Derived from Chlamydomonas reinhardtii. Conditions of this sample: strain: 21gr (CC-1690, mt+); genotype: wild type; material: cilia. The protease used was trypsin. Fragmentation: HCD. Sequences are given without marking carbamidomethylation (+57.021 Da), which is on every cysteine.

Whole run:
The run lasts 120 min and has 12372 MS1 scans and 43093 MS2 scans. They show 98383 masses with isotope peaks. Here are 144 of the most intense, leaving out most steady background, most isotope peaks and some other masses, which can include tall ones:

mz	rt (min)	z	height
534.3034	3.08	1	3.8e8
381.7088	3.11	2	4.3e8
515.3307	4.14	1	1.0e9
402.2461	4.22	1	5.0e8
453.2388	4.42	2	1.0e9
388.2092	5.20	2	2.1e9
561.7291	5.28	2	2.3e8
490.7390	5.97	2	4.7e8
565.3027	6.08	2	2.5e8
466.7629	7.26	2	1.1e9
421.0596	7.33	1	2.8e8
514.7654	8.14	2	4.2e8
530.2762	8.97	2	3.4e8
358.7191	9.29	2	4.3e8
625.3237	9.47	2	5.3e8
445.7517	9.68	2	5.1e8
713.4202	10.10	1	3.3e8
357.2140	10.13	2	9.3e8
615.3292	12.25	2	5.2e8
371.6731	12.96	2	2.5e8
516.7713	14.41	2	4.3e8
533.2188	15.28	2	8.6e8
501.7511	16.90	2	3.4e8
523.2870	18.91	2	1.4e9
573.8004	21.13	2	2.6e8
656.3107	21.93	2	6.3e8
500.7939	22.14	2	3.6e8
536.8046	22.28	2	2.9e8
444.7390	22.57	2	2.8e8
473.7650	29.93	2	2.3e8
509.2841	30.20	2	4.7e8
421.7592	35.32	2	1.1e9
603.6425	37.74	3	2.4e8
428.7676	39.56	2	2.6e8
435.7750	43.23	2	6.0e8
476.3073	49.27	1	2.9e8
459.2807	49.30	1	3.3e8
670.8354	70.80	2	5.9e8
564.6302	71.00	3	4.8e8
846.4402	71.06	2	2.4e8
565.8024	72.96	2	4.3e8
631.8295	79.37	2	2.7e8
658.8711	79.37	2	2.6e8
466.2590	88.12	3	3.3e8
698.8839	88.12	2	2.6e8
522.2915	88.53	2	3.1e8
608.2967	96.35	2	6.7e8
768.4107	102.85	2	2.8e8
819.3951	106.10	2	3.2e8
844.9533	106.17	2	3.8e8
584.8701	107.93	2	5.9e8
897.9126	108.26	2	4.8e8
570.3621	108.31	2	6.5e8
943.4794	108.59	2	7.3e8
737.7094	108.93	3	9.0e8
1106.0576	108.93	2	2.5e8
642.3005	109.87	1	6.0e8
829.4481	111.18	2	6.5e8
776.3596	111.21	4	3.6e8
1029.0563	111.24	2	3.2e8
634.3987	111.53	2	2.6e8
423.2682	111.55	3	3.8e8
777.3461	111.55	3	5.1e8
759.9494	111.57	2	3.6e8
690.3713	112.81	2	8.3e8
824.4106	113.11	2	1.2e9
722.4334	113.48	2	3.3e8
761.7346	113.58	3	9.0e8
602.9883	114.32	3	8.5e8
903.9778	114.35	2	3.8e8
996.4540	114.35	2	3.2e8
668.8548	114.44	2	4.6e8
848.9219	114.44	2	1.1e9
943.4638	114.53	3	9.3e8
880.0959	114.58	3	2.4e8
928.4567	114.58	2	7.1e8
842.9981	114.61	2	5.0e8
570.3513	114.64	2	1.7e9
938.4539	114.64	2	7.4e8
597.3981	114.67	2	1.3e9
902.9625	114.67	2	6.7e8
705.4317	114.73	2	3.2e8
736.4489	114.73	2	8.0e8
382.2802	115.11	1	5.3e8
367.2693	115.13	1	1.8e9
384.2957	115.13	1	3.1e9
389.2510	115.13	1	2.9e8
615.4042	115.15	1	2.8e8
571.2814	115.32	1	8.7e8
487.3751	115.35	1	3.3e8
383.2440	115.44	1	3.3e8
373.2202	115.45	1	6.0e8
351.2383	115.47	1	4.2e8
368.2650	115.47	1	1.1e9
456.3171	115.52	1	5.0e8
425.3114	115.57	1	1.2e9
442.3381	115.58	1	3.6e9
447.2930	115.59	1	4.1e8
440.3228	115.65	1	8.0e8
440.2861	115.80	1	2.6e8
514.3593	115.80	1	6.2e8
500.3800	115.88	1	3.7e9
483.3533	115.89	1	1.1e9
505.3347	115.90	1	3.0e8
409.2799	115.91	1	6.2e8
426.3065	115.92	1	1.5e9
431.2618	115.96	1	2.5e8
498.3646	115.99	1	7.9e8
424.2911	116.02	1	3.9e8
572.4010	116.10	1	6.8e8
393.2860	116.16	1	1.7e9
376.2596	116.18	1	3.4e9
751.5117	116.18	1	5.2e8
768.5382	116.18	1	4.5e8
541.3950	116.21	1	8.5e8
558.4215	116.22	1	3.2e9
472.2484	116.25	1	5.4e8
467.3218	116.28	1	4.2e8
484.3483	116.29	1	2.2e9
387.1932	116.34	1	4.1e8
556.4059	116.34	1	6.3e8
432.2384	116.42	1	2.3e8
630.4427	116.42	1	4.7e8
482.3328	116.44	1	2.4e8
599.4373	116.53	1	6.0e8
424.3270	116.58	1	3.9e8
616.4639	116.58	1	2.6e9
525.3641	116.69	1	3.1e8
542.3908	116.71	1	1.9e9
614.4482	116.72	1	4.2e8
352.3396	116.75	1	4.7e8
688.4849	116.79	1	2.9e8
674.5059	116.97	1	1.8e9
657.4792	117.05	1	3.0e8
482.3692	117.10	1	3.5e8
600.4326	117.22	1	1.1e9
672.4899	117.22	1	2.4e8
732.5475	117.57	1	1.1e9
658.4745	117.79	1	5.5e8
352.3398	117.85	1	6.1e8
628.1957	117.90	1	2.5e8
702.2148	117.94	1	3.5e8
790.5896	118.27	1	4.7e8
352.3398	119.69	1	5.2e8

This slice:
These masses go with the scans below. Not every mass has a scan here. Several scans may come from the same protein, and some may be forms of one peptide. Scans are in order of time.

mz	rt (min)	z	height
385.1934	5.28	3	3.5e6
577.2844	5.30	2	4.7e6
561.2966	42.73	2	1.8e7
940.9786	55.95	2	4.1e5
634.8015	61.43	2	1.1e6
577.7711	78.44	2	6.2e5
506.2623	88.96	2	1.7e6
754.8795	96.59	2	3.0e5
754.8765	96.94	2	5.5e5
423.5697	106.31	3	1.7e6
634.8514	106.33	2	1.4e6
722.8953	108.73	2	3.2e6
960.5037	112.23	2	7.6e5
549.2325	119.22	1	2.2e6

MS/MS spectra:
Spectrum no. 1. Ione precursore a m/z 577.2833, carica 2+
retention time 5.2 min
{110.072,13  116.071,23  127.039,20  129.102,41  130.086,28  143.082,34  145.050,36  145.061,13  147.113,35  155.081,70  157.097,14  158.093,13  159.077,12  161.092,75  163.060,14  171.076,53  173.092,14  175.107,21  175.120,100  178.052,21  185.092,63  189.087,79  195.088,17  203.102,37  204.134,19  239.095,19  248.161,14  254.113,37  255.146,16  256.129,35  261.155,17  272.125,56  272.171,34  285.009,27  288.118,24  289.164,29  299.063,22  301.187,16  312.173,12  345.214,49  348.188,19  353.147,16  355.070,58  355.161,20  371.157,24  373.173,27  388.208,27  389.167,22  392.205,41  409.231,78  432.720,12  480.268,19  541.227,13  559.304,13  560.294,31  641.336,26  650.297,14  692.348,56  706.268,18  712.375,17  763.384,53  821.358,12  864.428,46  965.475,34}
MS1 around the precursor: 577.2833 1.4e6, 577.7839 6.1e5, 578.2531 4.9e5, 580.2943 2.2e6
Peak assignments: 175.120: y1; 409.231: y3; 480.268: y4; 289.164: y5++; 692.348: y6; 763.384: y7; 864.428: y8; 432.720: y8++; 965.475: y9; 189.087: b2; 158.093: y1-NH3; 392.205: y3-NH3; 560.294: y5-NH3; 171.076: b2-H2O; 272.125: b3-H2O; 373.173: b4-H2O; 161.092: a2; 155.081: int(TA-H2O); 173.092: int(TA); 175.107: int(TT-CO); 185.092: int(TT-H2O); 203.102: int(TT); 288.118: int(TAD); 355.161: int(ADPA); 389.167: int(TTAD); 110.072: H immonium
Proposed peptides:
  TSTTADPAPHR (confidence 99%)

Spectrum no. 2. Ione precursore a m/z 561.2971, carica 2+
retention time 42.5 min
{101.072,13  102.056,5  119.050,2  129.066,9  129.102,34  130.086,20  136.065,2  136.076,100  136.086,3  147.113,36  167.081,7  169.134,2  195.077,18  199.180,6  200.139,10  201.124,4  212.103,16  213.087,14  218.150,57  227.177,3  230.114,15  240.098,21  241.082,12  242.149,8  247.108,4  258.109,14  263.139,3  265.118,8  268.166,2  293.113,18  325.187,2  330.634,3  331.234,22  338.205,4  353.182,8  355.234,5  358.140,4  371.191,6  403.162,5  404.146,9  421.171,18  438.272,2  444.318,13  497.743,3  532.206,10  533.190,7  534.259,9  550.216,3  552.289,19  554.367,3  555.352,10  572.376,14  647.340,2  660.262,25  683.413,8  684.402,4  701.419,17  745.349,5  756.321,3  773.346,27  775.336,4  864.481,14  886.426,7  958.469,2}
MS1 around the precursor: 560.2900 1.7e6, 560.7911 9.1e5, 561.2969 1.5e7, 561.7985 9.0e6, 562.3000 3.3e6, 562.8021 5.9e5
Peak assignments: 147.113: y1; 218.150: y2; 331.234: y3; 444.318: y4; 572.376: y5; 701.419: y6; 864.481: y7; 258.109: b2; 421.171: b3; 550.216: b4; 129.102: y1-H2O; 130.086: y1-NH3; 200.139: y2-H2O; 201.124: y2-NH3; 555.352: y5-NH3; 683.413: y6-H2O; 240.098: b2-H2O; 241.082: b2-NH3; 403.162: b3-H2O; 404.146: b3-NH3; 532.206: b4-H2O; 533.190: b4-NH3; 660.262: b5-H2O; 773.346: b6-H2O; 886.426: b7-H2O; 101.072: a1; 230.114: a2; 552.289: parent-H2O++; 199.180: int(LI-CO); 227.177: int(LI); 242.149: int(QL); 265.118: int(EY-CO); 293.113: int(EY); 353.182: int(EQL-H2O); 355.234: int(QLI); 371.191: int(EQL); 534.259: int(YEQL); 102.056: E immonium; 136.076: Y immonium
Proposed peptides:
  QEYEQLIAK (confidence 99%)

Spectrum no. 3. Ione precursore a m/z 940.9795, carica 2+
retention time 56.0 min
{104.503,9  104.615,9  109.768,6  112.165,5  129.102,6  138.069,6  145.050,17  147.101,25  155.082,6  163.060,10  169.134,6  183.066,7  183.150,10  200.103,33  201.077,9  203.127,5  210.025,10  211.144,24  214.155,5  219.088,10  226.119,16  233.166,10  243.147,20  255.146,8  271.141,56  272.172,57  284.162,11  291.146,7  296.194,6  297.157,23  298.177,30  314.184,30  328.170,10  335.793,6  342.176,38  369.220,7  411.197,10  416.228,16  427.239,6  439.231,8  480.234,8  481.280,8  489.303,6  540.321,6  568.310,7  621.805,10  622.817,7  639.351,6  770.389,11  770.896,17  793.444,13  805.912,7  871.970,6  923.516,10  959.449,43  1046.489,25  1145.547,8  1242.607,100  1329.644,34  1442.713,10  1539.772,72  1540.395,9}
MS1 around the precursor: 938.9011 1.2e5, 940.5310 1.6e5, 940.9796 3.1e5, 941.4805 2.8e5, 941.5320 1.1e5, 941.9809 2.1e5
Peak assignments: 416.228: y4; 959.449: y11; 480.234: y11++; 1046.489: y12; 1145.547: y13; 1242.607: y14; 621.805: y14++; 1329.644: y15; 1442.713: y16; 1539.772: y17; 770.389: y17++; 805.912: y18++; 200.103: b3; 271.141: b4; 342.176: b5; 439.231: b6; 639.351: b8; 243.147: a4; 314.184: a5; 183.150: int(PL-CO); 211.144: int(PL); 284.162: int(SPV); 298.177: int(PLS); 770.896: y17++ iso1
Proposed peptides:
  AGAAAPLSPVSPSGSGASPSGR (confidence 90%)

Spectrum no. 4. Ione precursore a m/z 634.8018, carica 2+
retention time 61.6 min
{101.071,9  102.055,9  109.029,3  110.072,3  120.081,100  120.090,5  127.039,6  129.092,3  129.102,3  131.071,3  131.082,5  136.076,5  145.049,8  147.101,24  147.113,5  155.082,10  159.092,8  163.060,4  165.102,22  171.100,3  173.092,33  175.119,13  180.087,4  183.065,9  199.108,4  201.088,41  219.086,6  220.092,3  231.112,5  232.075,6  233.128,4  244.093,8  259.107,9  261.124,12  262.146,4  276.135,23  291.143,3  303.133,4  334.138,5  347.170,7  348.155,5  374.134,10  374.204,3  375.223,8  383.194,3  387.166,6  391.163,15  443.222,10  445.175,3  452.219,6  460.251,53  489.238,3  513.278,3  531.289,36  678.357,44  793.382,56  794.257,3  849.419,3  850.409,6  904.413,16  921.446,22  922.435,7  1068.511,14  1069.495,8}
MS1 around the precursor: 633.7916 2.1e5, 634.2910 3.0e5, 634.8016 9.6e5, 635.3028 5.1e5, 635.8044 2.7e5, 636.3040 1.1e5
Peak assignments: 175.119: y1; 460.251: y4; 531.289: y5; 678.357: y6; 793.382: y7; 921.446: y8; 1068.511: y9; 201.088: b2; 348.155: b3; 443.222: y4-NH3; 513.278: y5-H2O; 904.413: y8-NH3; 452.219: y8-H2O++; 173.092: a2; 199.108: int(PT); 244.093: int(QD); 276.135: int(FQ); 334.138: int(DFA); 391.163: int(FQD); 101.071: Q immonium; 102.055: E immonium; 120.081: F immonium
Proposed peptides:
  AEFQDFAPTSR (confidence 99%)

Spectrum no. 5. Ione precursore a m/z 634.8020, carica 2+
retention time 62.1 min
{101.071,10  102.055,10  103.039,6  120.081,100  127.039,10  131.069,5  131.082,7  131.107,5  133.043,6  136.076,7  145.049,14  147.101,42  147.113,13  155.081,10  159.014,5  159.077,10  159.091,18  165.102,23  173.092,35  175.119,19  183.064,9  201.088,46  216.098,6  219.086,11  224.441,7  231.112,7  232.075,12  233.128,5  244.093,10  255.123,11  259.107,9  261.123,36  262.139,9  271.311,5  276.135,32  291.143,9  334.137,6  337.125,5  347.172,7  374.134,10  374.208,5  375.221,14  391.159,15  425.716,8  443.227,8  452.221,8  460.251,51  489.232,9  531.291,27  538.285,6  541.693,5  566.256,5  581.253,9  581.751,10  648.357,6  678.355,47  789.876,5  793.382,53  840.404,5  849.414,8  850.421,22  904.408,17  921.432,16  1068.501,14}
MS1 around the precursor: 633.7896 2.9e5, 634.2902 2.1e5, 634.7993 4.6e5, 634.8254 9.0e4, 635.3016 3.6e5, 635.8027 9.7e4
Same precursor as scan 4. Shared peaks include that scan's b2, y1, y4, y5, y6, y7, y8 and y9.
Peak assignments: 175.119: y1; 460.251: y4; 531.291: y5; 678.355: y6; 793.382: y7; 921.432: y8; 1068.501: y9; 201.088: b2; 443.227: y4-NH3; 904.408: y8-NH3; 452.221: y8-H2O++; 173.092: a2; 216.098: int(QD-CO); 244.093: int(QD); 276.135: int(FQ); 334.137: int(DFA); 391.159: int(FQD); 101.071: Q immonium; 102.055: E immonium; 120.081: F immonium
Proposed peptides:
  AEFQDFAPTSR (confidence 99%)

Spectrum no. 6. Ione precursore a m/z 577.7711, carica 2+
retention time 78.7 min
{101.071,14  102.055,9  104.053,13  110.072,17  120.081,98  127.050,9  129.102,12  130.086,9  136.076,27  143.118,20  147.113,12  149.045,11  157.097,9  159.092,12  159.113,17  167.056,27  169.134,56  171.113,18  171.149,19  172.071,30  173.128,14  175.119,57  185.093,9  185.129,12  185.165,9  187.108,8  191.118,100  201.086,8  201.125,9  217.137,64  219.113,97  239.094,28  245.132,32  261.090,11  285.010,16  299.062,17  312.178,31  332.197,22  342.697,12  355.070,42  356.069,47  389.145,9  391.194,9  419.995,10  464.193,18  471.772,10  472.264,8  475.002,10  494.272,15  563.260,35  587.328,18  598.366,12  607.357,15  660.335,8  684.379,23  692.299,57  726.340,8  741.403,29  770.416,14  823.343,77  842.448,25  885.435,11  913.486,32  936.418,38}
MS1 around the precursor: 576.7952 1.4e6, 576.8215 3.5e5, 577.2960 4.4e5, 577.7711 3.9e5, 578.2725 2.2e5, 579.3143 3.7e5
Peak assignments: 175.119: y1; 464.193: y3; 563.260: y4; 692.299: y5; 823.343: y6; 936.418: y7; 219.113: b2; 332.197: b3; 191.118: a2; 102.055: E immonium; 104.053: M immonium; 120.081: F immonium
Proposed peptides:
  AFLMEVCER (confidence 99%)

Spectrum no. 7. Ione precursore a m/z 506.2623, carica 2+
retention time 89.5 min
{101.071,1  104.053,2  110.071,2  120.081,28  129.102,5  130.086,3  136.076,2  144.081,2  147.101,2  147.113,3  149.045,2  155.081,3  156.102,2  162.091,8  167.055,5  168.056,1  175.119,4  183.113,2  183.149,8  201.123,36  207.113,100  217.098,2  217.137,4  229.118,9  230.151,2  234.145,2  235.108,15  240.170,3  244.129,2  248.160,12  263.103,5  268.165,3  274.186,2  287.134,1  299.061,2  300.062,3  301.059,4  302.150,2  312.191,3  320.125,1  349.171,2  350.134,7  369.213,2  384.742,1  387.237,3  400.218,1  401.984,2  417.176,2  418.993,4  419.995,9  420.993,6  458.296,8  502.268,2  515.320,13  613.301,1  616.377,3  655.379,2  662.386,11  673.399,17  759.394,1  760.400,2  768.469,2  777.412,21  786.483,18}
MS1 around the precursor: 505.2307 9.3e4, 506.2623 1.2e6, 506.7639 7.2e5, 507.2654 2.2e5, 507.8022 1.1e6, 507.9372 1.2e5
Peak assignments: 147.113: y1; 248.160: y2; 458.296: y4; 515.320: y5; 662.386: y6; 777.412: y7; 235.108: b2; 350.134: b3; 129.102: y1-H2O; 130.086: y1-NH3; 230.151: y2-H2O; 217.098: b2-H2O; 207.113: a2; 155.081: int(GP); 263.103: int(FD); 268.165: int(GPI); 302.150: int(FGP); 312.191: int(PIT); 320.125: int(DFG); 369.213: int(GPIT); 417.176: int(DFGP); 120.081: F immonium
Proposed peptides:
  SFDFGPITK (confidence 99%)

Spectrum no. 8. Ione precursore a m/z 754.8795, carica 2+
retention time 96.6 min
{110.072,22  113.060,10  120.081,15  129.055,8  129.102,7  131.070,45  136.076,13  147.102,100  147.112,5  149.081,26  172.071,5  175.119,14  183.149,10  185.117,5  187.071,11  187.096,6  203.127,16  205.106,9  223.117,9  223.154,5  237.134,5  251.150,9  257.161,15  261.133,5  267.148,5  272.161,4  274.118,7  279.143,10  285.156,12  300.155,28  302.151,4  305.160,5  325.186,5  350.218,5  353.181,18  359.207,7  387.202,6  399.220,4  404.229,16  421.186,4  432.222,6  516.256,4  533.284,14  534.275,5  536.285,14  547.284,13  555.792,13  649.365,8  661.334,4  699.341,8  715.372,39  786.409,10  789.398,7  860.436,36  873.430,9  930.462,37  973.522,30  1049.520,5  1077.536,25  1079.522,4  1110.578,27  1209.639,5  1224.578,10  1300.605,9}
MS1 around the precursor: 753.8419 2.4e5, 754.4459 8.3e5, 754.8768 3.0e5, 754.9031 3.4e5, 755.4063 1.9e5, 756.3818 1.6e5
Peak assignments: 175.119: y1; 547.284: y5; 715.372: y7; 786.409: y8; 873.430: y9; 930.462: y10; 1077.536: y11; 172.071: b3; 285.156: b4; 432.222: b5; 267.148: b4-H2O; 257.161: a4; 404.229: a5; 353.181: int(PAPS); 120.081: F immonium
Proposed peptides:
  GGGLFFGSAPAPSSTR (confidence 99%)
Likely also present: DALVHLAQQPFGGR, charge 2, m/z 754.90; its peaks: 187.071: b2; 300.155: b3; 399.220: b4; 533.284: y5; 536.285: b5; 649.365: b6; 789.398: y7; 860.436: y8; 973.522: y9; 1110.578: y10; 1209.639: y11

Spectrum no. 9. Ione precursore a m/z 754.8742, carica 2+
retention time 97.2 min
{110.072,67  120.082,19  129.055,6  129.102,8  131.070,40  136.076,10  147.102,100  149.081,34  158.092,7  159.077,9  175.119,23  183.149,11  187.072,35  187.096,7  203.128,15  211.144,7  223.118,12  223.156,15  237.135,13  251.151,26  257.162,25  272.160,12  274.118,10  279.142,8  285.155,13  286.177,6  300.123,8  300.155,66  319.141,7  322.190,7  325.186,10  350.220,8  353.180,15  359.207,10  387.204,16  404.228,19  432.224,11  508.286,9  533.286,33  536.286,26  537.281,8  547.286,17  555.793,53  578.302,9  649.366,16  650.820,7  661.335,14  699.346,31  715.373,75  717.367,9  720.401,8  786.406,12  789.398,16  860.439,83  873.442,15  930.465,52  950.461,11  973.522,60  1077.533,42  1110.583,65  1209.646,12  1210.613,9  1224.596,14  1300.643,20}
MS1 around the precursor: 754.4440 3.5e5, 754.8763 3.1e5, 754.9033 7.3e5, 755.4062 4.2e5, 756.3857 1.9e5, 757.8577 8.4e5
The same precursor as scan 8. Recurring here: that scan's b5, y1, y5, y7, y8, y9, y10 and y11.
Peak assignments: 175.119: y1; 547.286: y5; 715.373: y7; 786.406: y8; 873.442: y9; 930.465: y10; 1077.533: y11; 1224.596: y12; 285.155: b4; 432.224: b5; 158.092: y1-NH3; 717.367: y15-H2O++; 257.162: a4; 404.228: a5; 353.180: int(PAPS); 120.082: F immonium
Proposed peptides:
  GGGLFFGSAPAPSSTR (confidence 90%)
Likely also present: DALVHLAQQPFGGR, charge 2, m/z 754.90; its peaks: 187.072: b2; 300.155: b3; 533.286: y5; 536.286: b5; 649.366: b6; 720.401: b7; 789.398: y7; 860.439: y8; 973.522: y9; 1110.583: y10; 1209.646: y11

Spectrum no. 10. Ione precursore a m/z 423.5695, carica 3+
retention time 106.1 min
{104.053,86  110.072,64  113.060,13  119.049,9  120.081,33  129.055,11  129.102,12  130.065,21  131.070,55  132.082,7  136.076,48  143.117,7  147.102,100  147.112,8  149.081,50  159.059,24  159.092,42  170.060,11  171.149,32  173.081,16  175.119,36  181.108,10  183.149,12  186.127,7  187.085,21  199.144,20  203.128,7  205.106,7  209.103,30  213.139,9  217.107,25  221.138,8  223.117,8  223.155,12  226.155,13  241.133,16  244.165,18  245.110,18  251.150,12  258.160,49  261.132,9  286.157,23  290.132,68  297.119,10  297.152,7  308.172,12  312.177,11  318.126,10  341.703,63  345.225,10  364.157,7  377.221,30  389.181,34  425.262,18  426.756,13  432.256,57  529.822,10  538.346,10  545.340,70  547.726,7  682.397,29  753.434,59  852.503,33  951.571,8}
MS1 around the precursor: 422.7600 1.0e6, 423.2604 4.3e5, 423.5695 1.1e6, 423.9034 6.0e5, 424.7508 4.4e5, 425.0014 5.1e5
Peak assignments: 175.119: y1; 345.225: y3; 432.256: y4; 545.340: y5; 682.397: y6; 341.703: y6++; 753.434: y7; 377.221: y7++; 852.503: y8; 426.756: y8++; 951.571: y9; 318.126: b2; 290.132: a2; 171.149: int(VV-CO); 181.108: int(AH-CO); 199.144: int(VV); 209.103: int(AH); 223.155: int(HL-CO); 251.150: int(HL); 258.160: int(WV-CO); 286.157: int(WV); 308.172: int(VAH); 104.053: M immonium; 110.072: H immonium; 159.092: W immonium
Proposed peptides:
  MWVVAHLSGLR (confidence 99%)

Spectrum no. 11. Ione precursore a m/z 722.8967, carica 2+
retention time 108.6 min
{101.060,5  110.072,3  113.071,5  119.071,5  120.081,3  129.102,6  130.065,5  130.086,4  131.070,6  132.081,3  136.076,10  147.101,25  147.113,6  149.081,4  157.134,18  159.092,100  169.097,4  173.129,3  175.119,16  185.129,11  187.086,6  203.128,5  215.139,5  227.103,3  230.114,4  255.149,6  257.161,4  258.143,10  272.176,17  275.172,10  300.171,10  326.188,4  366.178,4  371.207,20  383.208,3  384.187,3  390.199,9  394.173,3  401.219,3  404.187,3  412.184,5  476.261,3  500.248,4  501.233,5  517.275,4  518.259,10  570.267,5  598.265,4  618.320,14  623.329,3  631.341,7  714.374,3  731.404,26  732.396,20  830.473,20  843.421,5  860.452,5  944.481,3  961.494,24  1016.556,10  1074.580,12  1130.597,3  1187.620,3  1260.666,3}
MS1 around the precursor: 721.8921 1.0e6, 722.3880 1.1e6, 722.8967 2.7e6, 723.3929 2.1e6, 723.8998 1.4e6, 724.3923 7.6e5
Peak assignments: 147.113: y1; 275.172: y2; 390.199: y3; 518.259: y4; 631.341: y5; 732.396: y6; 860.452: y7; 961.494: y8; 1074.580: y9; 1260.666: y10; 185.129: b2; 371.207: b3; 129.102: y1-H2O; 130.086: y1-NH3; 257.161: y2-H2O; 258.143: y2-NH3; 500.248: y4-H2O; 501.233: y4-NH3; 843.421: y7-NH3; 944.481: y8-NH3; 157.134: a2; 714.374: parent-NH3++; 215.139: int(LT); 230.114: int(TQ); 272.176: int(LW-CO); 300.171: int(LW); 383.208: int(WLT-H2O); 401.219: int(WLT); 159.092: W immonium
Proposed peptides:
  ALWLTQTLQDQK (confidence 99%)
Likely also present: VGTGNWVITLNDR, charge 2, m/z 722.88; its peaks: 175.119: y1; 404.187: y3; 517.275: y4; 618.320: y5; 731.404: y6; 830.473: y7; 1016.556: y8; 1130.597: y9; 1187.620: y10

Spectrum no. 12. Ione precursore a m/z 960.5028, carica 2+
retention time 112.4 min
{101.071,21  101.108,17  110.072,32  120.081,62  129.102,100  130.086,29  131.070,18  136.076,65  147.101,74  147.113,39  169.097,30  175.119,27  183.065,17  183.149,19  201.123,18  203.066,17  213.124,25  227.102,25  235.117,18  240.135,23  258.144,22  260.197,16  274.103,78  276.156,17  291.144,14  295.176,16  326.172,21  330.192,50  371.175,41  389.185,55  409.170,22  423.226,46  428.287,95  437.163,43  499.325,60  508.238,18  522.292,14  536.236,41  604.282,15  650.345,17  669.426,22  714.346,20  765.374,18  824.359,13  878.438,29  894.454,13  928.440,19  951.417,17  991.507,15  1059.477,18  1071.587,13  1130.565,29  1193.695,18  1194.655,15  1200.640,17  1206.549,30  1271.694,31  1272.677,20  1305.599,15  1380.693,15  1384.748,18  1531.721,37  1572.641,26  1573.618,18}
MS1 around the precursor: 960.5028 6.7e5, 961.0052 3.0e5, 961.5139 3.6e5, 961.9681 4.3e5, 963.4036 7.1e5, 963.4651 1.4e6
Peak assignments: 147.113: y1; 260.197: y2; 428.287: y4; 499.325: y5; 669.426: y7; 1200.640: y12; 1271.694: y13; 203.066: b2; 274.103: b3; 437.163: b4; 536.236: b5; 129.102: y1-H2O; 130.086: y1-NH3; 409.170: a4; 508.238: a5; 240.135: int(APA); 101.108: K immonium; 136.076: Y immonium
Proposed peptides:
  SDAYVIAEDSTVAVAPALK (confidence 99%)
Likely also present: KMEPEVFMYDQVFEK, charge 2, m/z 960.45; its peaks: 276.156: y2; 389.185: b3; 423.226: y3; 522.292: y4; 714.346: b6; 765.374: y6; 928.440: y7; 1059.477: y8; 1206.549: y9; 1531.721: y12

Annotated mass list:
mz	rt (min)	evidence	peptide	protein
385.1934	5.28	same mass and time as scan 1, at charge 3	TSTTADPAPHR	Uncharacterized protein (A8HMI0)
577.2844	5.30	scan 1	TSTTADPAPHR	Uncharacterized protein (A8HMI0)
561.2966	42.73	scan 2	QEYEQLIAK	KRT9 of Homo sapiens (or a close relative), a contaminant
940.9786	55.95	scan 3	AGAAAPLSPVSPSGSGASPSGR	Leucine-rich repeat-containing protein 51 (A8IE76)
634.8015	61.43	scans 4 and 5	AEFQDFAPTSR	Uncharacterized protein (A8HMI0)
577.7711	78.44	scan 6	AFLMEVCER	UTP--glucose-1-phosphate uridylyltransferase (A8ITF3)
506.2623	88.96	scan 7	SFDFGPITK	Leucine-rich repeat-containing protein 51 (A8IE76)
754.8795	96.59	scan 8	GGGLFFGSAPAPSSTR	Uncharacterized protein (A8HMI0)
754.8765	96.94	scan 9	GGGLFFGSAPAPSSTR	Uncharacterized protein (A8HMI0)
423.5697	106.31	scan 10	MWVVAHLSGLR	Leucine-rich repeat-containing protein 51 (A8IE76)
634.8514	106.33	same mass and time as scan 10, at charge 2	MWVVAHLSGLR	Leucine-rich repeat-containing protein 51 (A8IE76)
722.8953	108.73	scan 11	ALWLTQTLQDQK	Leucine-rich repeat-containing protein 51 (A8IE76)
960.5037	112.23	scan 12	SDAYVIAEDSTVAVAPALK	UTP--glucose-1-phosphate uridylyltransferase (A8ITF3)
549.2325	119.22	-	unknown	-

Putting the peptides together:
- Scans 1, 4, 5, 8 and 9: 3 peptides of Uncharacterized protein (CHLRE_01g040400v5, A8HMI0). These scans cover residues 6-16, 111-126 and 154-164 of its 187 residues.
- Scans 3, 7, 10 and 11: 4 peptides of Leucine-rich repeat-containing protein 51 (CHLRE_03g174250v5, A8IE76). These scans cover residues 16-27, 97-118 and 227-246 of its 263 residues.
- Scans 6 and 12: 2 peptides of UTP--glucose-1-phosphate uridylyltransferase (CHLRE_04g229700v5, A8ITF3). These scans cover residues 235-243 and 372-390 of its 474 residues.